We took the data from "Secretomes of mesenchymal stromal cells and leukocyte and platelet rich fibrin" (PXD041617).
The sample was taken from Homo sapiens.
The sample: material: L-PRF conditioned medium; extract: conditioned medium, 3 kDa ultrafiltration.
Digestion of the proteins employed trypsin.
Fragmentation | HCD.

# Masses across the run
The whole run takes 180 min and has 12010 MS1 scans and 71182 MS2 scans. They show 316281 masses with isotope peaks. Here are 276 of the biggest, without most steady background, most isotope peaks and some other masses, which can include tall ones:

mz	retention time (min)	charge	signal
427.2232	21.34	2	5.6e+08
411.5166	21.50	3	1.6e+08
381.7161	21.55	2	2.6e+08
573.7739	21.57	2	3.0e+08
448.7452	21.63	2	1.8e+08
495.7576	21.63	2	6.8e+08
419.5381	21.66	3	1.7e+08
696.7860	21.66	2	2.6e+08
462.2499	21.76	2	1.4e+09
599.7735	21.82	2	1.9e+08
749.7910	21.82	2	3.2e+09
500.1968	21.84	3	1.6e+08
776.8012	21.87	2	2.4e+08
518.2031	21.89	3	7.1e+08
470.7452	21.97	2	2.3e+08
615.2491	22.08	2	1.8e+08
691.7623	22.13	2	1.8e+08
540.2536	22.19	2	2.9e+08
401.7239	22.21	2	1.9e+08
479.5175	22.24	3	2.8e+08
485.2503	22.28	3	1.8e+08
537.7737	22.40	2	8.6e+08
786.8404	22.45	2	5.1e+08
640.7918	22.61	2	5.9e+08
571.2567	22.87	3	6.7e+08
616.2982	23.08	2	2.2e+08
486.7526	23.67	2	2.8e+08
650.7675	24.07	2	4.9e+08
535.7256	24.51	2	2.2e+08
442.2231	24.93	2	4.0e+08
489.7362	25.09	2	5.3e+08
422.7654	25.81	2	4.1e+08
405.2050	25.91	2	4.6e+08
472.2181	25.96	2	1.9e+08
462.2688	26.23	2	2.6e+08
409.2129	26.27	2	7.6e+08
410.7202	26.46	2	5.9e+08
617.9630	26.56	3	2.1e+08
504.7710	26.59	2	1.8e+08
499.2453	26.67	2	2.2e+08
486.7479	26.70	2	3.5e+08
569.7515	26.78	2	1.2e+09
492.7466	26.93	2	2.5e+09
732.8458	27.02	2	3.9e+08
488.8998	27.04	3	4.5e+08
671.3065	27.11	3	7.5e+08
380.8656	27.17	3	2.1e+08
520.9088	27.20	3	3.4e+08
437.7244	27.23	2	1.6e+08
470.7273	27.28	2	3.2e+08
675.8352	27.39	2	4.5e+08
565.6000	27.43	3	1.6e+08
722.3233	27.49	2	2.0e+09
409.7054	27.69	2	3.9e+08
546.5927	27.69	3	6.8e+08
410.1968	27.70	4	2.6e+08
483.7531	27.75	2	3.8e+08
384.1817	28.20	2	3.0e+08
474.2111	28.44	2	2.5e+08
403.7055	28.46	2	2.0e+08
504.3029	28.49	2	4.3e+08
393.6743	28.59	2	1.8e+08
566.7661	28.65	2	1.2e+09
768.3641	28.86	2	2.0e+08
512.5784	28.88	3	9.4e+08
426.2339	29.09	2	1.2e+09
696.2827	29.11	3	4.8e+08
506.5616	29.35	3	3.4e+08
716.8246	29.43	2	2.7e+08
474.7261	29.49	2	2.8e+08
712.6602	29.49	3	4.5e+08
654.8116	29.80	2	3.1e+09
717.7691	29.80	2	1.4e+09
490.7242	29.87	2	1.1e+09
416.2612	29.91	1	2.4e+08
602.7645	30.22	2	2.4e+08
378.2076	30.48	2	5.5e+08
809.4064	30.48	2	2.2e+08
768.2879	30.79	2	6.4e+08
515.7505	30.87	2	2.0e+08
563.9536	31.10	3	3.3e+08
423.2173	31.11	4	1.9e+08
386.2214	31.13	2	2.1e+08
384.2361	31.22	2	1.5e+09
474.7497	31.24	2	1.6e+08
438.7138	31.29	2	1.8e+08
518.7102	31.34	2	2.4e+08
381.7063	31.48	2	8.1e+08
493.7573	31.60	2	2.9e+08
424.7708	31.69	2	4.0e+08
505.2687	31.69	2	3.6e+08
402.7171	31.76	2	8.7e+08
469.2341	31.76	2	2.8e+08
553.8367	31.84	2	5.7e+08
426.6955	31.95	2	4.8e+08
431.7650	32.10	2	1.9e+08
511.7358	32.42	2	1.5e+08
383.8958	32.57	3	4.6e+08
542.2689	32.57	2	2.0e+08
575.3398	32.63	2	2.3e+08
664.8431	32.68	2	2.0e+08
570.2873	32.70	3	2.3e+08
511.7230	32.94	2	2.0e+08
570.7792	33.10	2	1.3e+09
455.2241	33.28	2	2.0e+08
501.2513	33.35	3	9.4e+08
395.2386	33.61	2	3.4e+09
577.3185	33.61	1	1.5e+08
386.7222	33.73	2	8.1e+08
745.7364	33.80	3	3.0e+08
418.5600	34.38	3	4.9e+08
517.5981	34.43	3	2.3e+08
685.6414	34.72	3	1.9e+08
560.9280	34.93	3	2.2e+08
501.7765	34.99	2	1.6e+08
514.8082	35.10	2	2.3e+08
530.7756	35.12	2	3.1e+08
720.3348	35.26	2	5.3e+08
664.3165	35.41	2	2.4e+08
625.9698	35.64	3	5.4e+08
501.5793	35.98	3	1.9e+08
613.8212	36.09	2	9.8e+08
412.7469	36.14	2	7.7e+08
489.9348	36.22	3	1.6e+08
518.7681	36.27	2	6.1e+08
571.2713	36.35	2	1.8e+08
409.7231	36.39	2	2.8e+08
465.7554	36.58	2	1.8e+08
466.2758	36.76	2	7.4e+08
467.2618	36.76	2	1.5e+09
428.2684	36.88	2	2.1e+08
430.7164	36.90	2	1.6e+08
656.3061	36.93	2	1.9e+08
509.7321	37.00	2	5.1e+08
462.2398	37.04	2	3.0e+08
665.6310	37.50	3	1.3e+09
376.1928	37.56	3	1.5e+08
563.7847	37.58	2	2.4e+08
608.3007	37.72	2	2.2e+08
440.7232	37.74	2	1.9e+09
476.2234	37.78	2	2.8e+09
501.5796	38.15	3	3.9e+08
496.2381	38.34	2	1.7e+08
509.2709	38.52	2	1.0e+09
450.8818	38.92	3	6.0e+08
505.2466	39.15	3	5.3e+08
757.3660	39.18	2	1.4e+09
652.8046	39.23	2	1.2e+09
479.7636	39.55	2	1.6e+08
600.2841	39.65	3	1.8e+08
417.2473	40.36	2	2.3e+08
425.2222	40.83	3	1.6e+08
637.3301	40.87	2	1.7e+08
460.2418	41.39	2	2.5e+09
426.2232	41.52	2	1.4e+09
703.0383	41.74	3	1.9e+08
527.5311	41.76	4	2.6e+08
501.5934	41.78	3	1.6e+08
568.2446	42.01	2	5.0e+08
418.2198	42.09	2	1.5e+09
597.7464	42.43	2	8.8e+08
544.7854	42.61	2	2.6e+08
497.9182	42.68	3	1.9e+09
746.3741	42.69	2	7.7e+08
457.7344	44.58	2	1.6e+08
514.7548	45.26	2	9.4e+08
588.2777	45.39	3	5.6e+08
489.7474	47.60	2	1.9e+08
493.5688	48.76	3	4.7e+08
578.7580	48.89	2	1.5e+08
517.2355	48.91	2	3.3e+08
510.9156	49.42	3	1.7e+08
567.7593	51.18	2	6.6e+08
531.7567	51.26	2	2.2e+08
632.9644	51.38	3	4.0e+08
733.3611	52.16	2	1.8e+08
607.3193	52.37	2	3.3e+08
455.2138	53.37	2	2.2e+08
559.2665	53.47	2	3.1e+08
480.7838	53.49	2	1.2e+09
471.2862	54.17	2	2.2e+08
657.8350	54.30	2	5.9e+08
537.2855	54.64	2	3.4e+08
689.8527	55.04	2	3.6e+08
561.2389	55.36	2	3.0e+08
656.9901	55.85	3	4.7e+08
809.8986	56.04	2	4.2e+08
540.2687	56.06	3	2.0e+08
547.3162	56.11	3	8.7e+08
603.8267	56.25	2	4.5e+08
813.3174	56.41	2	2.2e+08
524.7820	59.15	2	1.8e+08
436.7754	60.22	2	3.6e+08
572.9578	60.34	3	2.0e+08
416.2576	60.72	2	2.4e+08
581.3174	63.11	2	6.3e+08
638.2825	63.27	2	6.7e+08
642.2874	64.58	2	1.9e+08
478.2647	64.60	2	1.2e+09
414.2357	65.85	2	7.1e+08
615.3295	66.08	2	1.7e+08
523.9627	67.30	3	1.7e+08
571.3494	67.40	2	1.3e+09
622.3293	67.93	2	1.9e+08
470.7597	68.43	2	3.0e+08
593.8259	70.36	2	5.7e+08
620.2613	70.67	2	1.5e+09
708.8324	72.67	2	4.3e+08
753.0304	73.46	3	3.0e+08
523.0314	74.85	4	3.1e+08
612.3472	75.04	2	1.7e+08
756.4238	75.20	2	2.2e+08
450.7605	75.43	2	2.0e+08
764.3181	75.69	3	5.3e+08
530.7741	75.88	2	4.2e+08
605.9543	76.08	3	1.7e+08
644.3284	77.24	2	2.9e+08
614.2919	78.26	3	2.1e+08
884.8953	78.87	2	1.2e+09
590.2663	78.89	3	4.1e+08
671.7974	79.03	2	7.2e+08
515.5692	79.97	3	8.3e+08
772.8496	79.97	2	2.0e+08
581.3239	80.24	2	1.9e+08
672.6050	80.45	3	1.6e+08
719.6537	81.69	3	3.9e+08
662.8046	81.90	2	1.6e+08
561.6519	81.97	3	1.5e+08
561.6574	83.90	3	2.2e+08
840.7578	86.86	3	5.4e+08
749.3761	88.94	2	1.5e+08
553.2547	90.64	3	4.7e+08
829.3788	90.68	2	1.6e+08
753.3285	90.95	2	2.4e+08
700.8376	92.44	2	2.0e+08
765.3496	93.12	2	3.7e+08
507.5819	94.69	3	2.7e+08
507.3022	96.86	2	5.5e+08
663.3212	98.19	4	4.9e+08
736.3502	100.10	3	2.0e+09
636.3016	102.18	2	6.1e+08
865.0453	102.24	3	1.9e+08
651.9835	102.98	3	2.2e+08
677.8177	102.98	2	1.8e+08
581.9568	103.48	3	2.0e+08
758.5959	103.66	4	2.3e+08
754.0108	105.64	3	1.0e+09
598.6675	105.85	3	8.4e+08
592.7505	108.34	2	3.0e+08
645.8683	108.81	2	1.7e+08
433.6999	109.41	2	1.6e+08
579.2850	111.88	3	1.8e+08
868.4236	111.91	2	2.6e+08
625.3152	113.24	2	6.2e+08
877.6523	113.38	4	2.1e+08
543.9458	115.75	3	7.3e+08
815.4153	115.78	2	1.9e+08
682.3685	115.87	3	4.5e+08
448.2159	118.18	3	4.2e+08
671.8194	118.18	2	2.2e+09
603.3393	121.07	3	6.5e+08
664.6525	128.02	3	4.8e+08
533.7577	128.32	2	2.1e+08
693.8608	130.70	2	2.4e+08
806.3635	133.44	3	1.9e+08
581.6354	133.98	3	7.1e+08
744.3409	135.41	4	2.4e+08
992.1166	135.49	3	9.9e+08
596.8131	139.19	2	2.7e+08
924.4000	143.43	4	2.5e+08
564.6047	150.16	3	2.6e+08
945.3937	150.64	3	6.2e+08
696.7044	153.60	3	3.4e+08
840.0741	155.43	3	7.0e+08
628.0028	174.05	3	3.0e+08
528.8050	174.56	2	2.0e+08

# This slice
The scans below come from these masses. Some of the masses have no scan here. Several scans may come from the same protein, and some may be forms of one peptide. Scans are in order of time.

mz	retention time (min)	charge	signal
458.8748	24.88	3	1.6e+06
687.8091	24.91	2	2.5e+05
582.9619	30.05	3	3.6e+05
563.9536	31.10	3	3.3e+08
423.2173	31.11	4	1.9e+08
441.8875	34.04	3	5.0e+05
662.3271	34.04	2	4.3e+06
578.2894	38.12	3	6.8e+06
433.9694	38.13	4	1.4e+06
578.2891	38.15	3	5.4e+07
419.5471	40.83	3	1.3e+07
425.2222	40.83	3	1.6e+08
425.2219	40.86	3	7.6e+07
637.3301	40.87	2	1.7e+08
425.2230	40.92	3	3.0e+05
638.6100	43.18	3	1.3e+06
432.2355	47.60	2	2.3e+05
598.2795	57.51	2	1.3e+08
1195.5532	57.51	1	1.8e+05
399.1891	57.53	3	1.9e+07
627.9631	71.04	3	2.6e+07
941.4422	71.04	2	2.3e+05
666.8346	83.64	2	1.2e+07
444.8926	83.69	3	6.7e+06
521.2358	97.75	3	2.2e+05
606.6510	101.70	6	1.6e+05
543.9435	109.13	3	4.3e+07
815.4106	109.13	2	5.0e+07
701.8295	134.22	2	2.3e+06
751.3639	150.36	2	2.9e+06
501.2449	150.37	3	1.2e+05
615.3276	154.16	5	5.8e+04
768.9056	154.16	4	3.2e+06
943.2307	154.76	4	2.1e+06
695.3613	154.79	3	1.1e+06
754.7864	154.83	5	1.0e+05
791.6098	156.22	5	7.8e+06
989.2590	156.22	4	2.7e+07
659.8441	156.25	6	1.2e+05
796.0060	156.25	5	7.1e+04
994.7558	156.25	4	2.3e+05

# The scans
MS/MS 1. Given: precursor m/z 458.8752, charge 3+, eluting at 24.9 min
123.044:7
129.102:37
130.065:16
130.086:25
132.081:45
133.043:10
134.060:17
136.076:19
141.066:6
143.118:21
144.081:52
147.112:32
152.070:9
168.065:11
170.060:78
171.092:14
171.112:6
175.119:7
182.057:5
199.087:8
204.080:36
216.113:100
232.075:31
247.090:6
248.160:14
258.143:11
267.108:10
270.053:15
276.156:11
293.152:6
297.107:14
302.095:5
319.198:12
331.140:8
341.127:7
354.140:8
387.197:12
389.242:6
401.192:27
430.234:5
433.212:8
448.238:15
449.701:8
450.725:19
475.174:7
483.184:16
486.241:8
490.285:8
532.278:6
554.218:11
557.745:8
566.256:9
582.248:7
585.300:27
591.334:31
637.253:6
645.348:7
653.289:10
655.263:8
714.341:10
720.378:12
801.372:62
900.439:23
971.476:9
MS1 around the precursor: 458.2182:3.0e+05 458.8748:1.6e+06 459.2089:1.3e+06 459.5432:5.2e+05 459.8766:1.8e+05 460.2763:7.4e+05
Peak annotations: 147.11 (y1), 248.16 (y2), 319.20 (y3), 448.24 (y4), 585.30 (y5), 293.15 (y5^2), 714.34 (y6), 801.37 (y7), 401.19 (y7^2), 900.44 (y8), 450.73 (y8^2), 971.48 (y9), 486.24 (y9^2), 566.26 (y10^2), 475.17 (b3), 129.10 (y1-H2O), 130.09 (y1-NH3), 430.23 (y4-H2O), 557.75 (y10-NH3^2), 216.11 (a1), 258.14 (int(AVS)), 331.14 (int(C[+57.0215]AV)), 354.14 (int(SEH)), 483.18 (int(SEHE)), 133.04 (immonium C(cam))
Peptide call: [+57.0215]-WC[+57.0215]AVSEHEATK
Estimated probability: 90%

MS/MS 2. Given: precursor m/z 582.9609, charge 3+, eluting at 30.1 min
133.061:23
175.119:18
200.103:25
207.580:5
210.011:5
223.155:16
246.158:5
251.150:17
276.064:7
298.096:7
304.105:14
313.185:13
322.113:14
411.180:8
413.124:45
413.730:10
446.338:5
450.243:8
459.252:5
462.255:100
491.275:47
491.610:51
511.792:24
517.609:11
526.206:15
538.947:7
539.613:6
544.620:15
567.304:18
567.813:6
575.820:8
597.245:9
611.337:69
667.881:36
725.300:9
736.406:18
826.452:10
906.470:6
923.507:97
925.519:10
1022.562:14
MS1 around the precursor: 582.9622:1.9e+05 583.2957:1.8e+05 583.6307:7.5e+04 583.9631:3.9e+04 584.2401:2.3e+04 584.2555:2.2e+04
Peak annotations: 175.12 (y1), 246.16 (y2), 826.45 (y7), 413.73 (y7^2), 923.51 (y8), 462.26 (y8^2), 1022.56 (y9), 511.79 (y9^2), 575.82 (y10^2), 611.34 (y11^2), 667.88 (y12^2), 736.41 (y13^2), 491.28 (y13^3), 544.62 (y14^3), 276.06 (b2), 413.12 (b3), 526.21 (b4), 597.25 (b5), 725.30 (b6), 906.47 (y8-NH3), 567.30 (y10-NH3^2), 200.10 (int(AQ)), 223.16 (int(HL-CO)), 251.15 (int(HL)), 298.10 (int(C[+57.0215]H)), 313.19 (int(LAQ)), 411.18 (int(C[+57.0215]HL)), 450.24 (int(HLAQ)), 491.61 (y13^3 M+1)
Peptide call: DC[+57.0215]HLAQVPSH[+57.0215]TVVAR
Estimated probability: 70%

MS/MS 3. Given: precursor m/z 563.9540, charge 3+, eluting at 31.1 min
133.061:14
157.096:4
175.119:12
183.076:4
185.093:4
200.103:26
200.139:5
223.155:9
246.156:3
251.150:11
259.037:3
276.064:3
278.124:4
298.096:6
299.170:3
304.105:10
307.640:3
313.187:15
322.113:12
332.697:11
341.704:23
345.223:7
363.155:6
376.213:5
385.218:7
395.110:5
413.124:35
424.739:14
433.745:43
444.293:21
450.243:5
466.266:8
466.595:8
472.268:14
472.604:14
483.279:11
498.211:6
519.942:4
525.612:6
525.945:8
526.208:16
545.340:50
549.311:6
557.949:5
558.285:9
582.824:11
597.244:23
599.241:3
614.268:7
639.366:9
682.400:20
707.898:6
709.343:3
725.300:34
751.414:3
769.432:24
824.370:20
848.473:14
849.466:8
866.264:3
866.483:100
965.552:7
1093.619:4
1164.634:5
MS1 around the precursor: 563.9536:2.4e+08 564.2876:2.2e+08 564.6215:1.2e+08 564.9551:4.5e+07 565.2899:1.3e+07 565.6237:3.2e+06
Peak annotations: 175.12 (y1), 246.16 (y2), 345.22 (y3), 444.29 (y4), 545.34 (y5), 682.40 (y6), 341.70 (y6^2), 769.43 (y7), 385.22 (y7^2), 866.48 (y8), 433.75 (y8^2), 965.55 (y9), 483.28 (y9^2), 1093.62 (y10), 1164.63 (y11), 582.82 (y11^2), 639.37 (y12^2), 707.90 (y13^2), 472.27 (y13^3), 525.61 (y14^3), 276.06 (b2), 413.12 (b3), 526.21 (b4), 597.24 (b5), 725.30 (b6), 363.16 (b6^2), 824.37 (b7), 332.70 (y6-H2O^2), 751.41 (y7-H2O), 376.21 (y7-H2O^2), 848.47 (y8-H2O), 849.47 (y8-NH3), 424.74 (y8-H2O^2), 395.11 (b3-H2O), 498.21 (a4), 557.95 (precursor-H2O^3), 558.29 (precursor-NH3^3), 157.10 (int(PS-CO)), 185.09 (int(PS)), 200.10 (int(AQ)), 223.16 (int(HL-CO)), 251.15 (int(HL)), 298.10 (int(C[+57.0215]H)), 299.17 (int(AQV)), 313.19 (int(LAQ)), 450.24 (int(HLAQ)), 472.60 (y13^3 M+1), 525.95 (y14^3 M+1)
Peptide call: DC[+57.0215]HLAQVPSHTVVAR
Estimated probability: 99%

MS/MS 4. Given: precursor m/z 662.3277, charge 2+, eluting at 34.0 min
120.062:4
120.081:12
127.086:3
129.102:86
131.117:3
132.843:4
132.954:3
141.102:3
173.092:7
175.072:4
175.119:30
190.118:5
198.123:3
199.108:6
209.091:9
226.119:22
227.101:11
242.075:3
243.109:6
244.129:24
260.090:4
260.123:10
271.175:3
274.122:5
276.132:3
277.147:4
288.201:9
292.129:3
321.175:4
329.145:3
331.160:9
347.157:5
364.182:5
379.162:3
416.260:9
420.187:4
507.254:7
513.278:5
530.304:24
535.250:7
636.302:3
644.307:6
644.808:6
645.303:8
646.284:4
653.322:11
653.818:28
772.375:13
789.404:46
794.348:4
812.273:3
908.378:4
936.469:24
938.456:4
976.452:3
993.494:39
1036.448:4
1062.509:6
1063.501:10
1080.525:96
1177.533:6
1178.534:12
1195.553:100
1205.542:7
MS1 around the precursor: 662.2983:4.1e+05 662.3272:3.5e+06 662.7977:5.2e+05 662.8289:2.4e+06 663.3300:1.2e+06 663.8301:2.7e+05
Peak annotations: 175.12 (y1), 288.20 (y2), 416.26 (y3), 530.30 (y4), 789.40 (y6), 936.47 (y7), 993.49 (y8), 1080.53 (y9), 1195.55 (y10), 244.13 (b2), 331.16 (b3), 535.25 (b5), 794.35 (b7), 1036.45 (b9), 271.18 (y2-NH3), 513.28 (y4-NH3), 772.38 (y6-NH3), 1062.51 (y9-H2O), 1063.50 (y9-NH3), 1177.53 (y10-H2O), 1178.53 (y10-NH3), 226.12 (b2-H2O), 227.10 (b2-NH3), 645.30 (b6-H2O), 646.28 (b6-NH3), 507.25 (a5), 653.32 (precursor-H2O^2), 653.82 (precursor-NH3^2), 242.08 (int(DSG-H2O)), 243.11 (int(NQ)), 260.09 (int(DSG)), 276.13 (int(FQ)), 292.13 (int(SGF)), 420.19 (int(SGFQ)), 120.08 (immonium F)
Peptide call: KDSGFQMNQLR
Estimated probability: 99%

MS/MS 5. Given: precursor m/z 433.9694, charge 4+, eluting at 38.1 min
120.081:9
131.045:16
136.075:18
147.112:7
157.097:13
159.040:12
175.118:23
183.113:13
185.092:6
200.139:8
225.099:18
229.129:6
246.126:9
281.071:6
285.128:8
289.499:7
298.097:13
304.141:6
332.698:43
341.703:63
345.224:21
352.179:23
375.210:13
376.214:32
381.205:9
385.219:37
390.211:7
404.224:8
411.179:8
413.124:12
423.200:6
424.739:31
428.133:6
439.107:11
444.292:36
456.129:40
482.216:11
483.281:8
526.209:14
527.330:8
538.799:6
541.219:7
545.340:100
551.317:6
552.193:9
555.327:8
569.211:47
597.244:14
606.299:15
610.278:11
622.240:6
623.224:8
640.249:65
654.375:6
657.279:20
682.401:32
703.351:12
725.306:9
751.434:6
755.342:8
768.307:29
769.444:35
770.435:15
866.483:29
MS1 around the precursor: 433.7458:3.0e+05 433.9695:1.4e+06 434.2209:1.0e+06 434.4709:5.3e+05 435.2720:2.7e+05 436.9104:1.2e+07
Against scan 3, the neutral mass is about 43.01 Da heavier. Recurring here: scan 3's y3, y4, y5, y6, y6^2, y7^2, y8 and y9^2. Shifted by that mass: that scan's b3 to 456.13, b4 to 569.21, b5 to 640.25, b6 to 768.31.
Peak annotations: 175.12 (y1), 345.22 (y3), 444.29 (y4), 545.34 (y5), 682.40 (y6), 341.70 (y6^2), 385.22 (y7^2), 866.48 (y8), 289.50 (y8^3), 483.28 (y9^2), 159.04 (b1), 456.13 (b3), 569.21 (b4), 640.25 (b5), 768.31 (b6), 229.13 (y2-NH3), 527.33 (y5-H2O), 332.70 (y6-H2O^2), 376.21 (y7-H2O^2), 424.74 (y8-H2O^2), 538.80 (y10-NH3^2), 622.24 (b5-H2O), 131.05 (a1), 428.13 (a3), 541.22 (a4), 157.10 (int(PS-CO)), 185.09 (int(PS)), 225.10 (int(SH)), 298.10 (int(C[+57.0215]H)), 411.18 (int(C[+57.0215]HL)), 423.20 (int(PSHT)), 482.22 (int(C[+57.0215]HLA))
Peptide call: [+43.0058]-DC[+57.0215]HLAQVPSHTVVAR
Estimated probability: 90%

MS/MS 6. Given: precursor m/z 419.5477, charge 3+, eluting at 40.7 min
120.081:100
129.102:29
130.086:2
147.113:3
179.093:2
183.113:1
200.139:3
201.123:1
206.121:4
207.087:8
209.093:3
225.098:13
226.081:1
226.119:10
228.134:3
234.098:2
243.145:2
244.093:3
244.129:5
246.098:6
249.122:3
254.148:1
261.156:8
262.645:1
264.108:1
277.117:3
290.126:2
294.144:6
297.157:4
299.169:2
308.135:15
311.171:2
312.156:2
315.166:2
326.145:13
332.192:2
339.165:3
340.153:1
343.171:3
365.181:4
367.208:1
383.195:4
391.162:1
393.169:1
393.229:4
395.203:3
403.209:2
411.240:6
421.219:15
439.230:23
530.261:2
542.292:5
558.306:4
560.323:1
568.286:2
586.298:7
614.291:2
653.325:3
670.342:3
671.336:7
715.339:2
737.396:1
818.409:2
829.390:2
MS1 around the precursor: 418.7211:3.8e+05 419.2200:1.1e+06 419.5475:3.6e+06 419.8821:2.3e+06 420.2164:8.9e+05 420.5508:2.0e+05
Peak annotations: 147.11 (y1), 261.16 (y2), 332.19 (y3), 542.29 (y5), 671.34 (y6), 818.41 (y7), 225.10 (b2), 326.15 (b3), 439.23 (b4), 586.30 (b5), 715.34 (b6), 129.10 (y1-H2O), 130.09 (y1-NH3), 243.15 (y2-H2O), 244.13 (y2-NH3), 315.17 (y3-NH3), 653.33 (y6-H2O), 207.09 (b2-H2O), 308.14 (b3-H2O), 421.22 (b4-H2O), 568.29 (b5-H2O), 558.31 (a5), 249.12 (int(FE-CO)), 277.12 (int(FE)), 299.17 (int(LAN)), 340.15 (int(EN[-17.0265]L)), 120.08 (immonium F)
Peptide call: HSTIFEN[-17.0265]LANK
Estimated probability: 60%
Also possible: HSTIFENLAN[-17.0265]K - 5%

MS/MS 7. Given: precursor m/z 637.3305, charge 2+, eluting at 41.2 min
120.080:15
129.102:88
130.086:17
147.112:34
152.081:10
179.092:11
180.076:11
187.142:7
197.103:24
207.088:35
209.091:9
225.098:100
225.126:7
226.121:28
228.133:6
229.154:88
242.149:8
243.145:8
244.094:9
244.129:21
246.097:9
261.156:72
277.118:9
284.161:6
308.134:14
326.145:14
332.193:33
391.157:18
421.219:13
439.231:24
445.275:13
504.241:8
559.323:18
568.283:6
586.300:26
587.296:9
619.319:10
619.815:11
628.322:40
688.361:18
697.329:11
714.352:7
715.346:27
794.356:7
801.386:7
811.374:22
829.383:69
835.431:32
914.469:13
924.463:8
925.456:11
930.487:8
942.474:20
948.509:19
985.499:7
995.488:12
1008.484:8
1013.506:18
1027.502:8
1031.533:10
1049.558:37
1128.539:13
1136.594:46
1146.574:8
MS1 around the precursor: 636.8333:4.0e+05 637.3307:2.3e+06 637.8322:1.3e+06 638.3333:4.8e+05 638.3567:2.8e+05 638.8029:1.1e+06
Peak annotations: 147.11 (y1), 261.16 (y2), 332.19 (y3), 445.28 (y4), 559.32 (y5), 688.36 (y6), 835.43 (y7), 948.51 (y8), 1049.56 (y9), 1136.59 (y10), 225.10 (b2), 326.15 (b3), 439.23 (b4), 586.30 (b5), 715.35 (b6), 829.38 (b7), 942.47 (b8), 1013.51 (b9), 129.10 (y1-H2O), 130.09 (y1-NH3), 243.15 (y2-H2O), 244.13 (y2-NH3), 207.09 (b2-H2O), 308.13 (b3-H2O), 421.22 (b4-H2O), 568.28 (b5-H2O), 697.33 (b6-H2O), 811.37 (b7-H2O), 924.46 (b8-H2O), 925.46 (b8-NH3), 995.49 (b9-H2O), 197.10 (a2), 801.39 (a7), 914.47 (a8), 628.32 (precursor-H2O^2), 228.13 (int(NL)), 244.09 (int(EN)), 277.12 (int(FE)), 120.08 (immonium F)
Peptide call: HSTIFENLANK
Estimated probability: 99%

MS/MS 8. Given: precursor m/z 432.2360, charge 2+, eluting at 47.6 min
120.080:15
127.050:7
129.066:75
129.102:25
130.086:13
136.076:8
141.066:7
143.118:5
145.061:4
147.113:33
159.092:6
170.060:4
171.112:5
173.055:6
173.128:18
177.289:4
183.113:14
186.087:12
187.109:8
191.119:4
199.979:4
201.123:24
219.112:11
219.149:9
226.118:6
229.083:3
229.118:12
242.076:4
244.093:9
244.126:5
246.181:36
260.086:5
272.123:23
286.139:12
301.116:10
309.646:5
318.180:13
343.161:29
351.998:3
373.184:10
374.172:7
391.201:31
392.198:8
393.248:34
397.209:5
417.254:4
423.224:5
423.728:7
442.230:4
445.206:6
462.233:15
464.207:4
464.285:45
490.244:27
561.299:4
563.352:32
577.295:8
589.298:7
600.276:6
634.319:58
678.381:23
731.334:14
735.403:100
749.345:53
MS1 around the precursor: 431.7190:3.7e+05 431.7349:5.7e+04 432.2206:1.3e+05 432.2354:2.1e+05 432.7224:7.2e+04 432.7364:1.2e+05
Peak annotations: 147.11 (y1), 246.18 (y2), 393.25 (y3), 464.29 (y4), 563.35 (y5), 678.38 (y6), 735.40 (y7), 129.07 (b2), 186.09 (b3), 301.12 (b4), 129.10 (y1-H2O), 130.09 (y1-NH3), 600.28 (b7-H2O), 423.22 (precursor-H2O^2), 143.12 (int(VA-CO)), 145.06 (int(GD-CO)), 171.11 (int(VA)), 173.06 (int(GD)), 191.12 (int(AF-CO)), 219.11 (int(AF)), 244.09 (int(AGD)), 272.12 (int(GDV)), 286.14 (int(DVA)), 318.18 (int(VAF)), 343.16 (int(AGDV)), 120.08 (immonium F)
Peptide call: GAGDVAFVK
Estimated probability: 99%

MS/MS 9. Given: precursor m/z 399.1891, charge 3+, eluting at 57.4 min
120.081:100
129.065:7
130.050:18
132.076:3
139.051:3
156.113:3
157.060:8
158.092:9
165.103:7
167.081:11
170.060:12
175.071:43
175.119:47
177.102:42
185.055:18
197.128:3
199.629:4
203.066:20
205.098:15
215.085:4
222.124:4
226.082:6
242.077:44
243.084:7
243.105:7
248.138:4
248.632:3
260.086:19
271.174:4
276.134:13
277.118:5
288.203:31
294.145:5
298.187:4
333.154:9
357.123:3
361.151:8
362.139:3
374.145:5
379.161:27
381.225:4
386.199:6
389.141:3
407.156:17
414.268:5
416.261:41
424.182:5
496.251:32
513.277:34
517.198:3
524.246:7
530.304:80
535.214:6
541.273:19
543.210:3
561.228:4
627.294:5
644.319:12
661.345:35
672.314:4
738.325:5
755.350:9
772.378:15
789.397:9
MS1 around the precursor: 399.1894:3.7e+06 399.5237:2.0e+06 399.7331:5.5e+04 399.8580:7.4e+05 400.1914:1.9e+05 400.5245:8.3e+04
Compared with scan 4, this peptide measures about 128.10 Da lighter. The peaks in common include that scan's y1, y2, y3, y4 and y6. Shifted by that mass: that scan's b3 to 203.07 (b2 here), b5 to 407.16 (b4 here).
Peak annotations: 175.12 (y1), 288.20 (y2), 416.26 (y3), 530.30 (y4), 661.35 (y5), 789.40 (y6), 203.07 (b2), 260.09 (b3), 407.16 (b4), 535.21 (b5), 158.09 (y1-NH3), 271.17 (y2-NH3), 513.28 (y4-NH3), 644.32 (y5-NH3), 772.38 (y6-NH3), 185.06 (b2-H2O), 242.08 (b3-H2O), 389.14 (b4-H2O), 175.07 (a2), 379.16 (a4), 177.10 (int(GF-CO)), 205.10 (int(GF)), 248.14 (int(FQ-CO)), 276.13 (int(FQ)), 333.15 (int(GFQ)), 120.08 (immonium F)
Peptide call: DSGFQMNQLR
Estimated probability: 99%

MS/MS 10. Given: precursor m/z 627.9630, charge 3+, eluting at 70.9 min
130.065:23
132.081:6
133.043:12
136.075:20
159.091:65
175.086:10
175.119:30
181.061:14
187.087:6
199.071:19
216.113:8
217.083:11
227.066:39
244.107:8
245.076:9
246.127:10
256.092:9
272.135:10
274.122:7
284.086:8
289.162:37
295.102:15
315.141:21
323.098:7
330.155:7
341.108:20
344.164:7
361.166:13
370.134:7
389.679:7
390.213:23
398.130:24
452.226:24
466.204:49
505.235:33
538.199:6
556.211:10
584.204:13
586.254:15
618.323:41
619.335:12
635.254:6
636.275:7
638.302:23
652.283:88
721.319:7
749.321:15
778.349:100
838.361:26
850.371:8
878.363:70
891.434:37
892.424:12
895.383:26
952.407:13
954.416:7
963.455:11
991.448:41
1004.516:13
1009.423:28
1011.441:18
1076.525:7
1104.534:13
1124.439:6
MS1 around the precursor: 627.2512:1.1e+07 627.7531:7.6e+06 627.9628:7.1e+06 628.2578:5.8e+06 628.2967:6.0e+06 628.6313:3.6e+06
Peak annotations: 175.12 (y1), 390.21 (y3), 505.24 (y4), 618.32 (y5), 778.35 (y6), 389.68 (y6^2), 891.43 (y7), 1004.52 (y8), 586.25 (b5), 749.32 (b6), 878.36 (b7), 991.45 (b8), 1104.53 (b9), 850.37 (a7), 963.46 (a8), 133.04 (immonium C(cam)), 136.08 (immonium Y)
Peptide call: ADRDQYELLC[+57.0215]LDNTR
Estimated probability: 98%

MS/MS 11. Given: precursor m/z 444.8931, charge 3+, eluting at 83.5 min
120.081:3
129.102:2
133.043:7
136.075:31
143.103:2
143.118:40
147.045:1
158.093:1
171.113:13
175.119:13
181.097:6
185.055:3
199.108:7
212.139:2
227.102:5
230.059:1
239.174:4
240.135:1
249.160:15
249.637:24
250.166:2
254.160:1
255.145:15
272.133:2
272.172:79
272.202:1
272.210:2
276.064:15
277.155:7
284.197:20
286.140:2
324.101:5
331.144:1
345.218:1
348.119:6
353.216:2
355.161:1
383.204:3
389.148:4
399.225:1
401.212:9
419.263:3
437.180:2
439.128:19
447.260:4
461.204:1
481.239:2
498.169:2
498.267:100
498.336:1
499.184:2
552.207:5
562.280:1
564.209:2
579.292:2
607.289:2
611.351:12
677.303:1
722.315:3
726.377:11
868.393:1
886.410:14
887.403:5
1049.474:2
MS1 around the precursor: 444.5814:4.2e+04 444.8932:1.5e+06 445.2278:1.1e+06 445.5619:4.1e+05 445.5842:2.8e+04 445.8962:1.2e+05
Peak annotations: 175.12 (y1), 272.17 (y2), 401.21 (y3), 498.27 (y4), 249.64 (y4^2), 611.35 (y5), 726.38 (y6), 886.41 (y7), 1049.47 (y8), 171.11 (b2), 284.20 (b3), 447.26 (b4), 607.29 (b5), 722.32 (b6), 158.09 (y1-NH3), 254.16 (y2-H2O), 255.15 (y2-NH3), 383.20 (y3-H2O), 481.24 (y4-NH3), 868.39 (y7-H2O), 143.12 (a2), 419.26 (a4), 579.29 (a5), 199.11 (int(PE-CO)), 227.10 (int(PE)), 249.16 (int(LY-CO)), 276.06 (int(C[+57.0215]D)), 277.16 (int(LY)), 324.10 (int(YC[+57.0215])), 389.15 (int(C[+57.0215]DL)), 439.13 (int(YC[+57.0215]D)), 133.04 (immonium C(cam)), 136.08 (immonium Y)
Peptide call: GLLYC[+57.0215]DLPEPR
Estimated probability: 99%

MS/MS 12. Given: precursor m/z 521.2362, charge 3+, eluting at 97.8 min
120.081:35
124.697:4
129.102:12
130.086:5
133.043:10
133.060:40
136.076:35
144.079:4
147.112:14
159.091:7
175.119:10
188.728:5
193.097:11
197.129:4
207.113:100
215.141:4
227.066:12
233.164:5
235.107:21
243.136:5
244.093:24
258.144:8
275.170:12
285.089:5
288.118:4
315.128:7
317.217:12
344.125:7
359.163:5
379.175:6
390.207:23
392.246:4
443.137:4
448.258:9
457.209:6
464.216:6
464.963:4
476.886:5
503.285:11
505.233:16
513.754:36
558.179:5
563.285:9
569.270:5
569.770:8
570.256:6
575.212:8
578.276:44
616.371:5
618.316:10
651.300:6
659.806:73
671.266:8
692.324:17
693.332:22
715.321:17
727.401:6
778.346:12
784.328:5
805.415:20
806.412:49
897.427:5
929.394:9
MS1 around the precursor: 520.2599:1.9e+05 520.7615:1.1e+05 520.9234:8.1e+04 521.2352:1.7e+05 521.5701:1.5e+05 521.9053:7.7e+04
Against scan 10, this peptide measures about 320.18 Da lighter. Recurring here: scan 10's y1, y3, y4, y5 and y6. Moved by the same mass: that scan's b7 to 558.18 (b4 here), b8 to 671.27 (b5 here).
Peak annotations: 175.12 (y1), 390.21 (y3), 505.23 (y4), 618.32 (y5), 778.35 (y6), 578.28 (y9^2), 659.81 (y10^2), 244.09 (b2), 558.18 (b4), 671.27 (b5), 569.27 (y9-H2O^2), 569.77 (y9-NH3^2), 651.30 (y10-NH3^2), 715.32 (y11-NH3^2), 227.07 (b2-NH3), 133.04 (immonium C(cam)), 136.08 (immonium Y)
Peptide call: DQYELLC[+57.0215]LDNTR with a sodium ion in place of a proton (+21.982 Da); the site is not settled
Estimated probability: 90%

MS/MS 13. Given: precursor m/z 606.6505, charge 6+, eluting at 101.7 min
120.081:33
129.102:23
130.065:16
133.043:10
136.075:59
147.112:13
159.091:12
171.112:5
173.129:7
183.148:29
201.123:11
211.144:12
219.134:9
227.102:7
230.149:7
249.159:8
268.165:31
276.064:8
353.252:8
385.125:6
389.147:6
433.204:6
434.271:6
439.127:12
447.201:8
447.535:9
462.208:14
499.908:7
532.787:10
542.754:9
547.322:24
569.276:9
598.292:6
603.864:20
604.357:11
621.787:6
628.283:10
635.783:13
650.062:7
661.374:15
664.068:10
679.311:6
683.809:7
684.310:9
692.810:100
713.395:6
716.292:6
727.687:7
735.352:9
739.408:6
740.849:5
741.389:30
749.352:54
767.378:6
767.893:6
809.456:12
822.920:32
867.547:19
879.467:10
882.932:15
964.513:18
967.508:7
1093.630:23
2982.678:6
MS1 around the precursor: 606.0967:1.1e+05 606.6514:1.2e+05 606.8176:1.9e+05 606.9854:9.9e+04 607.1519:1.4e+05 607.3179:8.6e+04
Peak annotations: 147.11 (y1), 867.55 (y7), 434.27 (y7^2), 1093.63 (y9), 547.32 (y9^2), 603.86 (y10^2), 661.37 (y11^2), 741.39 (y12^2), 822.92 (y13^2), 879.47 (y14^2), 964.51 (y16^2), 713.40 (y18^3), 385.13 (b3), 542.75 (b11^2), 635.78 (b12^2), 692.81 (b13^2), 462.21 (b13^3), 749.35 (b14^2), 499.91 (b14^3), 882.93 (b17^2), 129.10 (y1-H2O), 683.81 (b13-H2O^2), 684.31 (b13-NH3^2), 740.85 (b14-NH3^2), 171.11 (int(GL)), 183.15 (int(IP-CO)), 211.14 (int(IP)), 227.10 (int(PE)), 268.17 (int(PIG)), 276.06 (int(C[+57.0215]D)), 389.15 (int(C[+57.0215]DL)), 439.13 (int(YC[+57.0215]D)), 133.04 (immonium C(cam)), 136.08 (immonium Y), 159.09 (immonium W)
Peptide call: SC[+57.0215]HTGLGRSAGWNIPIGLLYC[+57.0215]DLPEPRKPLEK
Estimated probability: 90%

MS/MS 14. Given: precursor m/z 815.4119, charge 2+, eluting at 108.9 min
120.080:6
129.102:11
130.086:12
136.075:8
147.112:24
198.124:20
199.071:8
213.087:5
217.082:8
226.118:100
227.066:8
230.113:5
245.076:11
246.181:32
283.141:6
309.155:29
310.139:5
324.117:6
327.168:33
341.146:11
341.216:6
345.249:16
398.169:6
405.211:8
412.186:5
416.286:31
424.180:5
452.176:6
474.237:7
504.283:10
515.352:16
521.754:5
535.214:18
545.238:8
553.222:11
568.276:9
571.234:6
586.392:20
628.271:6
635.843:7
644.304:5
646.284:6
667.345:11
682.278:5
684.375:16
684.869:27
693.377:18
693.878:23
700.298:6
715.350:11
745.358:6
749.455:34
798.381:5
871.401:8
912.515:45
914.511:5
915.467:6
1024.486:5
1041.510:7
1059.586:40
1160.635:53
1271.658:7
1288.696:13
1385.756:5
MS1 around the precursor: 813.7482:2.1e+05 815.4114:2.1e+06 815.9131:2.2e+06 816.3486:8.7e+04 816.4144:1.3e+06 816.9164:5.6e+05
Peak annotations: 147.11 (y1), 246.18 (y2), 345.25 (y3), 416.29 (y4), 515.35 (y5), 586.39 (y6), 749.46 (y7), 912.52 (y8), 1059.59 (y9), 1160.64 (y10), 1288.70 (y11), 1385.76 (y12), 693.38 (y12^2), 245.08 (b2), 571.23 (b5), 129.10 (y1-H2O), 130.09 (y1-NH3), 1271.66 (y11-NH3), 635.84 (y11-H2O^2), 684.38 (y12-H2O^2), 684.87 (y12-NH3^2), 227.07 (b2-H2O), 324.12 (b3-H2O), 452.18 (b4-H2O), 553.22 (b5-H2O), 700.30 (b6-H2O), 217.08 (a2), 198.12 (int(PQ-CO)), 213.09 (int(DP)), 226.12 (int(PQ)), 230.11 (int(QT)), 309.16 (int(PQT-H2O)), 327.17 (int(PQT)), 341.15 (int(DPQ)), 341.22 (int(AVAV)), 398.17 (int(YYA)), 405.21 (int(YAVA)), 412.19 (int(TFY)), 474.24 (int(PQTF)), 545.24 (int(FYYA)), 120.08 (immonium F), 136.08 (immonium Y), 693.88 (y12^2 M+1)
Peptide call: EDPQTFYYAVAVVK
Estimated probability: 99%

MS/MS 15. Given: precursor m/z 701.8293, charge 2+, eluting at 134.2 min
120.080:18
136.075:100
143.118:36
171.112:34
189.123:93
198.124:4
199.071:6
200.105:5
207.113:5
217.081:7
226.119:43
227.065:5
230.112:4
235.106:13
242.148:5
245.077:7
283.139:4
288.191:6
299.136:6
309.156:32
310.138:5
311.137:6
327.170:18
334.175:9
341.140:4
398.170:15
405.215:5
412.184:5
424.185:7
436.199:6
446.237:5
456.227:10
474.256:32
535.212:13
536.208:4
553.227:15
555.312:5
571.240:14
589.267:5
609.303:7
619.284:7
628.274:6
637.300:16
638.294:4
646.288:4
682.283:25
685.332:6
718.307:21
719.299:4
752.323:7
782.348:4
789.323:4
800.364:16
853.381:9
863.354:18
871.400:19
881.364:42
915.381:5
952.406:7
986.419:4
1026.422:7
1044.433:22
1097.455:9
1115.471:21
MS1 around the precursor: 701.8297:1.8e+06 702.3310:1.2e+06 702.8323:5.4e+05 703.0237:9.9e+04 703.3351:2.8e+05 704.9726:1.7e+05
Compared with scan 14, this peptide measures about 227.17 Da lighter. Recurring here: that scan's b2 and b5. Shifted by that mass: that scan's y4 to 189.12 (y2 here), y5 to 288.19 (y3 here).
Peak annotations: 189.12 (y2), 288.19 (y3), 245.08 (b2), 571.24 (b5), 718.31 (b6), 881.36 (b7), 1044.43 (b8), 1115.47 (b9), 171.11 (y2-H2O), 227.07 (b2-H2O), 553.23 (b5-H2O), 863.35 (b7-H2O), 1026.42 (b8-H2O), 1097.46 (b9-H2O), 217.08 (a2), 198.12 (int(PQ-CO)), 207.11 (int(YA-CO)), 226.12 (int(PQ)), 230.11 (int(QT)), 235.11 (int(YA)), 242.15 (int(AVA)), 311.14 (int(FY)), 334.18 (int(YAV)), 398.17 (int(YYA)), 405.22 (int(YAVA)), 412.18 (int(TFY)), 637.30 (int(PQTFY)), 800.36 (int(PQTFYY)), 120.08 (immonium F), 136.08 (immonium Y)
Peptide call: EDPQTFYYAVAV
Estimated probability: 99%

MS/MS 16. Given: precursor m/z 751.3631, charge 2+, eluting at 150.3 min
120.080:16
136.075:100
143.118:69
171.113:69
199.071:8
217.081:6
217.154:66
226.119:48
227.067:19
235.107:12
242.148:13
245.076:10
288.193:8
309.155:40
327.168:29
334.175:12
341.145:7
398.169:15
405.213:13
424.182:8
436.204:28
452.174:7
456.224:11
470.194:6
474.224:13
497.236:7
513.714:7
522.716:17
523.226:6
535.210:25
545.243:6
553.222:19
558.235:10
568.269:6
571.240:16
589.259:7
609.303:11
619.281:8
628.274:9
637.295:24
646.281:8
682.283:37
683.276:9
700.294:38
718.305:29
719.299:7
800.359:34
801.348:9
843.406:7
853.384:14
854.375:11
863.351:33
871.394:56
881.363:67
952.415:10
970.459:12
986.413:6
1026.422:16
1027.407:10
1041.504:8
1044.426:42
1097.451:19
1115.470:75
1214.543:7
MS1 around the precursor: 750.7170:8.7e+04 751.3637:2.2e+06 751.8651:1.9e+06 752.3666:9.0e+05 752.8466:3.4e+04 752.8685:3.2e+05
Compared with scan 15, the neutral mass is about 99.07 Da heavier. Shared peaks include that scan's b2, b5, b6, b7, b8 and b9. Shifted by that mass: that scan's y2 to 288.19 (y3 here).
Peak annotations: 217.15 (y2), 288.19 (y3), 245.08 (b2), 470.19 (b4), 571.24 (b5), 718.31 (b6), 881.36 (b7), 1044.43 (b8), 1115.47 (b9), 1214.54 (b10), 227.07 (b2-H2O), 452.17 (b4-H2O), 553.22 (b5-H2O), 700.29 (b6-H2O), 863.35 (b7-H2O), 1026.42 (b8-H2O), 1027.41 (b8-NH3), 1097.45 (b9-H2O), 217.08 (a2), 143.12 (int(AV-CO)), 171.11 (int(AV)), 226.12 (int(PQ)), 235.11 (int(YA)), 242.15 (int(AVA)), 309.16 (int(PQT-H2O)), 327.17 (int(PQT)), 334.18 (int(YAV)), 341.15 (int(DPQ)), 398.17 (int(YYA)), 405.21 (int(YAVA)), 545.24 (int(FYYA)), 637.30 (int(PQTFY)), 800.36 (int(PQTFYY)), 120.08 (immonium F), 136.08 (immonium Y)
Peptide call: EDPQTFYYAVAVV
Estimated probability: 99%

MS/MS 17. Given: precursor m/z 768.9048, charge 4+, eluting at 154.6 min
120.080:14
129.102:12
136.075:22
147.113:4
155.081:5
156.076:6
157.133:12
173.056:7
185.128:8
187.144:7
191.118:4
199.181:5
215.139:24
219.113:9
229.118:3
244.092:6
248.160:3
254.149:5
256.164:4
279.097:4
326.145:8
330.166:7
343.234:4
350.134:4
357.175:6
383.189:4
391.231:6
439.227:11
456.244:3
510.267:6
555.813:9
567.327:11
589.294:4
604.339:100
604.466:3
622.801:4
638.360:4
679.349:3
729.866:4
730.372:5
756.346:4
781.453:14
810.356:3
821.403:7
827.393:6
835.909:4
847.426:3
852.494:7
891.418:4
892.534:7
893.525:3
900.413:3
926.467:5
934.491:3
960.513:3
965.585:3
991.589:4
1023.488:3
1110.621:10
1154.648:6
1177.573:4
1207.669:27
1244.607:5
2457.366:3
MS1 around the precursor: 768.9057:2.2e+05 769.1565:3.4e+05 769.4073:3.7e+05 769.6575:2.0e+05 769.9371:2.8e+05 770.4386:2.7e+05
Peak annotations: 215.14 (y2), 343.23 (y3), 781.45 (y7), 391.23 (y7^2), 852.49 (y8), 965.59 (y9), 185.13 (b2), 256.16 (b3), 756.35 (b8), 827.39 (b9), 926.47 (b10), 730.37 (y13-H2O^2), 810.36 (b9-NH3), 157.13 (a2), 244.09 (int(DAG)), 326.15 (int(PNN)), 330.17 (int(TLD)), 350.13 (int(YDA)), 357.18 (int(ADAV)), 439.23 (int(PNNL)), 567.33 (int(PNNLK)), 136.08 (immonium Y)
Peptide call: AIAANEADAVTLDAGLVYDAYLAPNNLKPV
Estimated probability: 90%

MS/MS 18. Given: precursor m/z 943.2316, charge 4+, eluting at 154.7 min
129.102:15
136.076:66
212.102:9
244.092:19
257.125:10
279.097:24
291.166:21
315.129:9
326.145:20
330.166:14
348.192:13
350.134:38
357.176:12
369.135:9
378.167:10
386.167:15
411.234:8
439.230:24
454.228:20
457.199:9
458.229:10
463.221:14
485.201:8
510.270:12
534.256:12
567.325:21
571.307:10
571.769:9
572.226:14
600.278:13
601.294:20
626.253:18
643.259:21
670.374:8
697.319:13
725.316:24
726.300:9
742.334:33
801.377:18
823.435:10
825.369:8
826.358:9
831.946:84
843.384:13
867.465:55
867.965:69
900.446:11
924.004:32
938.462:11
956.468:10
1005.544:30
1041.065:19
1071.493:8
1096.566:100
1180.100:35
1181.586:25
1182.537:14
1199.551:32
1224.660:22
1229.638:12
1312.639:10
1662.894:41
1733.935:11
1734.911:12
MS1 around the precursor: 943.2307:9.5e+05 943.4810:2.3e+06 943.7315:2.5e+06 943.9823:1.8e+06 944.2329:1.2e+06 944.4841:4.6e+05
Peak annotations: 291.17 (y3), 454.23 (y4), 601.29 (y5), 801.38 (y7), 900.45 (y8), 1096.57 (y10), 1224.66 (y11), 1662.89 (y15), 831.95 (y15^2), 1733.94 (y16), 867.47 (y16^2), 924.00 (y17^2), 1005.54 (y18^2), 1041.07 (y19^2), 1180.10 (y21^2), 1229.64 (y22^2), 257.13 (b3), 386.17 (b4), 457.20 (b5), 572.23 (b6), 742.33 (b8), 843.38 (b9), 956.47 (b10), 1071.49 (b11), 1199.55 (b13), 1312.64 (b14), 129.10 (y1-H2O), 823.44 (y15-NH3^2), 369.14 (b4-NH3), 725.32 (b8-NH3), 825.37 (b9-H2O), 826.36 (b9-NH3), 938.46 (b10-H2O), 1182.54 (b13-NH3), 212.10 (int(PN)), 244.09 (int(NE)), 279.10 (int(YD)), 315.13 (int(ANE)), 326.15 (int(PNN)), 330.17 (int(TLD)), 348.19 (int(AYL)), 350.13 (int(YDA)), 357.18 (int(ADAV)), 378.17 (int(VYD)), 439.23 (int(PNNL)), 463.22 (int(DAYL)), 567.33 (int(PNNLK)), 136.08 (immonium Y), 867.97 (y16^2 M+1)
Peptide call: AANEADAVTLDAGLVYDAYLAPNNLKPVVAEFYGSK
Estimated probability: 99%

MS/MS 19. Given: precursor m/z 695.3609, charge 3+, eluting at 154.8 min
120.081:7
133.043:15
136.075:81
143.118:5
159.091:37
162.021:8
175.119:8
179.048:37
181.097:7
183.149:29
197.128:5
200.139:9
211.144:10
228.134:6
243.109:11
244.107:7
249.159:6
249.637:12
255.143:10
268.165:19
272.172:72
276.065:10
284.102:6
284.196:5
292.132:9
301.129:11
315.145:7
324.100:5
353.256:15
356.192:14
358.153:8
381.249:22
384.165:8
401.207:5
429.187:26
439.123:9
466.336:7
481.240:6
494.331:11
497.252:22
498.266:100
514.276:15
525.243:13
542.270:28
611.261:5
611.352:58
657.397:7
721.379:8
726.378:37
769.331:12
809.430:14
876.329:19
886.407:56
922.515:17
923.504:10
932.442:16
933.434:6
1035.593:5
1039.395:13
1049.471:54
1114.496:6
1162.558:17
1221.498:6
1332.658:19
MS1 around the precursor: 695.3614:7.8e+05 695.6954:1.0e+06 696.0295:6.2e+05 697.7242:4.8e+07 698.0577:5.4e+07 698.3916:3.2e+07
Against scan 11, the neutral mass is about 751.40 Da heavier. Recurring here: that scan's y1, y2, y4, y4^2, y5, y6, y7 and y8. Shifted by that mass: that scan's b2 to 922.52 (b9 here), b3 to 1035.59 (b10 here).
Peak annotations: 175.12 (y1), 272.17 (y2), 498.27 (y4), 249.64 (y4^2), 611.35 (y5), 726.38 (y6), 886.41 (y7), 1049.47 (y8), 525.24 (y8^2), 1162.56 (y9), 1332.66 (y11), 315.15 (b3), 429.19 (b4), 542.27 (b5), 809.43 (b8), 922.52 (b9), 1035.59 (b10), 255.14 (y2-NH3), 481.24 (y4-NH3), 514.28 (a5), 183.15 (int(IP-CO)), 200.14 (int(NI-CO)), 211.14 (int(IP)), 228.13 (int(NI)), 244.11 (int(GW)), 268.17 (int(PIG)), 276.07 (int(C[+57.0215]D)), 284.20 (int(IGL)), 301.13 (int(WN)), 324.10 (int(YC[+57.0215])), 358.15 (int(GWN)), 381.25 (int(IPIG)), 494.33 (int(PIGLL)), 657.40 (int(PIGLLY)), 133.04 (immonium C(cam)), 136.08 (immonium Y), 159.09 (immonium W)
Peptide call: AGWNIPIGLLYC[+57.0215]DLPEPR
Estimated probability: 99%

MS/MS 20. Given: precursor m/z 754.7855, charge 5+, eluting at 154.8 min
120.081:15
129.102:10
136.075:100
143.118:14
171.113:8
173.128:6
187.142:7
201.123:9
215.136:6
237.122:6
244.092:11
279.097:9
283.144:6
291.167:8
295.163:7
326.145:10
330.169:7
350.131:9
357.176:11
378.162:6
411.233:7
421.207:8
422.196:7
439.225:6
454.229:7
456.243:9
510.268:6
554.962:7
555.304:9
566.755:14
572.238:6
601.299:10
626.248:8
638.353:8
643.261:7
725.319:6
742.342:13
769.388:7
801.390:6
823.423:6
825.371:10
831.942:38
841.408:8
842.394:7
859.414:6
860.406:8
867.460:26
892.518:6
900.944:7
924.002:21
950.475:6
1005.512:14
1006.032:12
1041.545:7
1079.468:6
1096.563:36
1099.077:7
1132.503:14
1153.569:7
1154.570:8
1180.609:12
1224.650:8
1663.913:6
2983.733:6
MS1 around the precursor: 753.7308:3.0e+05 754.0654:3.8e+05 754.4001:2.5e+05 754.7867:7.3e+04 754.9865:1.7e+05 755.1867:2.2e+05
Same neutral mass as scan 18, at another charge and at about the same time. Recurring here: that scan's y4, y5, y7, y10, y11, y15^2, y16^2 and y17^2.
Peak annotations: 291.17 (y3), 454.23 (y4), 601.30 (y5), 801.39 (y7), 1096.56 (y10), 1224.65 (y11), 831.94 (y15^2), 554.96 (y15^3), 867.46 (y16^2), 924.00 (y17^2), 572.24 (b6), 643.26 (b7), 742.34 (b8), 129.10 (y1-H2O), 823.42 (y15-NH3^2), 626.25 (b7-NH3), 725.32 (b8-NH3), 825.37 (b9-H2O), 143.12 (int(AV-CO)), 171.11 (int(AV)), 173.13 (int(VT-CO)), 187.14 (int(TL-CO)), 201.12 (int(VT)), 215.14 (int(TL)), 244.09 (int(NE)), 279.10 (int(YD)), 326.15 (int(PNN)), 350.13 (int(YDA)), 357.18 (int(ADAV)), 378.16 (int(VYD)), 439.23 (int(PNNL)), 120.08 (immonium F), 136.08 (immonium Y)
Peptide call: AANEADAVTLDAGLVYDAYLAPNNLKPVVAEFYGSK
Estimated probability: 90%

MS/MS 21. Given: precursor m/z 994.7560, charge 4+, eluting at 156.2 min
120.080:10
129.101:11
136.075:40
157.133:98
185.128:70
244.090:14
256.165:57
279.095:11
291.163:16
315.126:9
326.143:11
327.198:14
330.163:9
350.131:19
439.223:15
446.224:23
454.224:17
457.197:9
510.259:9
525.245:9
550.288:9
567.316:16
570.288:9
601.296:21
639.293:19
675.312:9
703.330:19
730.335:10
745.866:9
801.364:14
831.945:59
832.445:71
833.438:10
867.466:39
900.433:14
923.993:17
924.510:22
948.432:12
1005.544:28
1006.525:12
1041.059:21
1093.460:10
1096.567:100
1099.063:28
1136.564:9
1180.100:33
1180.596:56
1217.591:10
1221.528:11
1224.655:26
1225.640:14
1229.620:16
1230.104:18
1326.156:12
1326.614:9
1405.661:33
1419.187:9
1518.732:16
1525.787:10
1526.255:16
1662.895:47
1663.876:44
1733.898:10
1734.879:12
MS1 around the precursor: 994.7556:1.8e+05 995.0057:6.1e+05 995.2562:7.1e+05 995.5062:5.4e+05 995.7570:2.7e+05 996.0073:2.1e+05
Against scan 18, this peptide measures about 206.10 Da heavier. The peaks in common include scan 18's y15^2, y16, y16^2, y17^2, y18^2, y19^2, y21^2 and y22^2. Shifted by that mass: scan 18's b8 to 948.43 (b10 here), b13 to 1405.66 (b15 here), b14 to 1518.73 (b16 here).
Peak annotations: 291.16 (y3), 454.22 (y4), 601.30 (y5), 730.34 (y6), 801.36 (y7), 900.43 (y8), 1096.57 (y10), 1224.66 (y11), 1662.90 (y15), 831.95 (y15^2), 1733.90 (y16), 867.47 (y16^2), 923.99 (y17^2), 1005.54 (y18^2), 1041.06 (y19^2), 1180.10 (y21^2), 1229.62 (y22^2), 185.13 (b2), 256.17 (b3), 327.20 (b4), 570.29 (b6), 948.43 (b10), 1405.66 (b15), 1518.73 (b16), 129.10 (y1-H2O), 157.13 (a2), 244.09 (int(NE)), 279.10 (int(YD)), 315.13 (int(ANE)), 326.14 (int(PNN)), 330.16 (int(TLD)), 350.13 (int(YDA)), 120.08 (immonium F), 136.08 (immonium Y), 832.45 (y15^2 M+1), 1180.60 (y21^2 M+1)
Peptide call: AIAANEADAVTLDAGLVYDAYLAPNNLKPVVAEFYGSK plus a sodium ion in place of a proton (+21.982 Da), site not determined
Estimated probability: 90%

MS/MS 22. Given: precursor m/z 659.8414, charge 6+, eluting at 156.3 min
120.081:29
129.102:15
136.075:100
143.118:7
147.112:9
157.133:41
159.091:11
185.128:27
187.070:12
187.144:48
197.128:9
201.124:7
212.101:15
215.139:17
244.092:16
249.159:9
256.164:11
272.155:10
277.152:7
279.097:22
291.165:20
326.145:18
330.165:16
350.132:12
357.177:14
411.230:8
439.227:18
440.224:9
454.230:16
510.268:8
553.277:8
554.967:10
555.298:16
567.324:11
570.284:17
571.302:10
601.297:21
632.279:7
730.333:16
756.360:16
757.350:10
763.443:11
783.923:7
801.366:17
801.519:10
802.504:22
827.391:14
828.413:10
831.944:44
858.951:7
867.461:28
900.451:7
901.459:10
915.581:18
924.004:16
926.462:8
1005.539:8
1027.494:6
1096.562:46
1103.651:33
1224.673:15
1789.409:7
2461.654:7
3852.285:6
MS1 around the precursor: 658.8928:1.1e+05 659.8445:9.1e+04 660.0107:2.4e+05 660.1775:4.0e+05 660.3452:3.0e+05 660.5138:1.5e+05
Compared with scan 21, the neutral mass is about 21.99 Da lighter. Recurring here: scan 21's y7, y8, y10, y11, y15^2, y16^2, y17^2 and y18^2. Shifted by that mass: that scan's b10 to 926.46.
Peak annotations: 147.11 (y1), 291.17 (y3), 454.23 (y4), 601.30 (y5), 730.33 (y6), 801.37 (y7), 900.45 (y8), 1096.56 (y10), 1224.67 (y11), 831.94 (y15^2), 554.97 (y15^3), 867.46 (y16^2), 924.00 (y17^2), 1005.54 (y18^2), 185.13 (b2), 256.16 (b3), 570.28 (b6), 756.36 (b8), 827.39 (b9), 926.46 (b10), 1027.49 (b11), 129.10 (y1-H2O), 858.95 (y16-NH3^2), 157.13 (a2), 187.07 (int(AD)), 187.14 (int(TL-CO)), 197.13 (int(PV)), 201.12 (int(VT)), 212.10 (int(PN)), 215.14 (int(TL)), 244.09 (int(NE)), 249.16 (int(YL-CO)), 277.15 (int(YL)), 279.10 (int(YD)), 326.15 (int(PNN)), 330.17 (int(TLD)), 350.13 (int(YDA)), 357.18 (int(ADAV)), 439.23 (int(PNNL)), 567.32 (int(PNNLK)), 120.08 (immonium F), 136.08 (immonium Y), 555.30 (y15^3 M+1)
Peptide call: AIAANEADAVTLDAGLVYDAYLAPNNLKPVVAEFYGSK
Estimated probability: 99%

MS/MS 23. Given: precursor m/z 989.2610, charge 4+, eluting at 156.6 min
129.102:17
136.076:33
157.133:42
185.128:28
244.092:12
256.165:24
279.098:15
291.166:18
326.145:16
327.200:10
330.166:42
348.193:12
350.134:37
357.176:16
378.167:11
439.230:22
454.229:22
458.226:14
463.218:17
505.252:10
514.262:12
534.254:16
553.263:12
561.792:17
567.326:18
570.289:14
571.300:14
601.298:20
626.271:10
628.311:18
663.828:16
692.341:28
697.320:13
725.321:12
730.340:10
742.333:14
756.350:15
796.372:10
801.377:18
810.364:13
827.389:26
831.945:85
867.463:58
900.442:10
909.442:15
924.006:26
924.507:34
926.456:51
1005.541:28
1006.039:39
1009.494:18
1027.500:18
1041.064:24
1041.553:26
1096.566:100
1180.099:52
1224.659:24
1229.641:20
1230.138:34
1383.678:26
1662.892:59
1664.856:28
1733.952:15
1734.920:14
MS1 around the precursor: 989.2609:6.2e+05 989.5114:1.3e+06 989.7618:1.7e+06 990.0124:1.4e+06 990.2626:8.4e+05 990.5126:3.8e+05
The same neutral mass as scan 22, at another charge and at about the same time. The peaks in common include that scan's y7, y8, y10, y11, y15^2, y16^2, y17^2 and y18^2.
Peak annotations: 291.17 (y3), 454.23 (y4), 601.30 (y5), 730.34 (y6), 801.38 (y7), 900.44 (y8), 1096.57 (y10), 1224.66 (y11), 1662.89 (y15), 831.95 (y15^2), 867.46 (y16^2), 924.01 (y17^2), 1005.54 (y18^2), 1041.06 (y19^2), 1180.10 (y21^2), 1229.64 (y22^2), 185.13 (b2), 256.17 (b3), 327.20 (b4), 570.29 (b6), 756.35 (b8), 827.39 (b9), 926.46 (b10), 1027.50 (b11), 1383.68 (b15), 129.10 (y1-H2O), 553.26 (b6-NH3), 810.36 (b9-NH3), 1009.49 (b11-H2O), 157.13 (a2), 244.09 (int(NE)), 279.10 (int(YD)), 326.15 (int(PNN)), 330.17 (int(TLD)), 348.19 (int(AYL)), 350.13 (int(YDA)), 357.18 (int(ADAV)), 378.17 (int(VYD)), 439.23 (int(PNNL)), 463.22 (int(DAYL)), 567.33 (int(PNNLK)), 136.08 (immonium Y), 924.51 (y17^2 M+1), 1006.04 (y18^2 M+1), 1230.14 (y22^2 M+1)
Peptide call: AIAANEADAVTLDAGLVYDAYLAPNNLKPVVAEFYGSK
Estimated probability: 99%

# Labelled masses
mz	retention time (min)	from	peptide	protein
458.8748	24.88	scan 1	[+57.0215]-WC[+57.0215]AVSEHEATK	TF
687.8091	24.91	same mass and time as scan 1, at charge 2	[+57.0215]-WC[+57.0215]AVSEHEATK	TF
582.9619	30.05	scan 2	DC[+57.0215]HLAQVPSH[+57.0215]TVVAR (uncertain)	TF, if the peptide is right
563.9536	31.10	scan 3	DC[+57.0215]HLAQVPSHTVVAR	TF
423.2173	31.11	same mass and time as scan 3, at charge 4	DC[+57.0215]HLAQVPSHTVVAR	TF
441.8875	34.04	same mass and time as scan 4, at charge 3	KDSGFQMNQLR	TF
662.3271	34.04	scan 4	KDSGFQMNQLR	TF
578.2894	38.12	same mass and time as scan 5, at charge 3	[+43.0058]-DC[+57.0215]HLAQVPSHTVVAR	TF
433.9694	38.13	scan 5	[+43.0058]-DC[+57.0215]HLAQVPSHTVVAR	TF
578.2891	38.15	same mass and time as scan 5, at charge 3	[+43.0058]-DC[+57.0215]HLAQVPSHTVVAR	TF
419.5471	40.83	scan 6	HSTIFEN[-17.0265]LANK (uncertain)	TF, if the peptide is right
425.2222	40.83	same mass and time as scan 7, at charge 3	HSTIFENLANK	TF
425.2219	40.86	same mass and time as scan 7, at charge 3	HSTIFENLANK	TF
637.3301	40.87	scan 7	HSTIFENLANK	TF
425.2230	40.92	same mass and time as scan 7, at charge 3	HSTIFENLANK	TF
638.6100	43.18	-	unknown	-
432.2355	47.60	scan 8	GAGDVAFVK	TF (or a close relative)
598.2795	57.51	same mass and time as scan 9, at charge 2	DSGFQMNQLR	TF
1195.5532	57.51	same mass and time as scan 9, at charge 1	DSGFQMNQLR	TF
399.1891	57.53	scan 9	DSGFQMNQLR	TF
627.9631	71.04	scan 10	ADRDQYELLC[+57.0215]LDNTR	TF
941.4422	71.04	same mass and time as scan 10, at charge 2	ADRDQYELLC[+57.0215]LDNTR	TF
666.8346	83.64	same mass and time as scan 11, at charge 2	GLLYC[+57.0215]DLPEPR	TF
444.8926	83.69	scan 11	GLLYC[+57.0215]DLPEPR	TF
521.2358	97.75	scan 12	DQYELLC[+57.0215]LDNTR + a sodium ion in place of a proton (+21.982 Da) (site open)	TF
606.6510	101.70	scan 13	SC[+57.0215]HTGLGRSAGWNIPIGLLYC[+57.0215]DLPEPRKPLEK	TF
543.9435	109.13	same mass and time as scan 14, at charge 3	EDPQTFYYAVAVVK	TF
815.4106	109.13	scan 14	EDPQTFYYAVAVVK	TF
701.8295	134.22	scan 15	EDPQTFYYAVAV	TF
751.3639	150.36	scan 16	EDPQTFYYAVAVV	TF
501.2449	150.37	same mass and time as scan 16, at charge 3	EDPQTFYYAVAVV	TF
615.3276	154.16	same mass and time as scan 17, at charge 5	AIAANEADAVTLDAGLVYDAYLAPNNLKPV	TF
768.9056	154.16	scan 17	AIAANEADAVTLDAGLVYDAYLAPNNLKPV	TF
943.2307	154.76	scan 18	AANEADAVTLDAGLVYDAYLAPNNLKPVVAEFYGSK	TF
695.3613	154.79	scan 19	AGWNIPIGLLYC[+57.0215]DLPEPR	TF
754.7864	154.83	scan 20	AANEADAVTLDAGLVYDAYLAPNNLKPVVAEFYGSK	TF
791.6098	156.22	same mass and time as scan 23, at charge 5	AIAANEADAVTLDAGLVYDAYLAPNNLKPVVAEFYGSK	TF
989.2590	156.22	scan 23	AIAANEADAVTLDAGLVYDAYLAPNNLKPVVAEFYGSK	TF
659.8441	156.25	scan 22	AIAANEADAVTLDAGLVYDAYLAPNNLKPVVAEFYGSK	TF
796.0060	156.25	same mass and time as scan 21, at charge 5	AIAANEADAVTLDAGLVYDAYLAPNNLKPVVAEFYGSK and a sodium ion in place of a proton (+21.982 Da), position not fixed by the fragments	TF
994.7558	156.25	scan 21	AIAANEADAVTLDAGLVYDAYLAPNNLKPVVAEFYGSK + a sodium ion in place of a proton (+21.982 Da) (site open)	TF

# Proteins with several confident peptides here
- Scans 1, 3, 4, 5, 7, 8, 9, 10, 11, 12, 13, 14, 15, 16, 17, 18, 19, 20, 21, 22 and 23: 17 peptides of Serotransferrin (TF, P02787). These scans cover residues 27-37, 70-132, 136-167, 217-251 and 259-273 of its 698 residues. 1 of the peptides could also come from a close relative. Scans 2 and 6 may belong here too.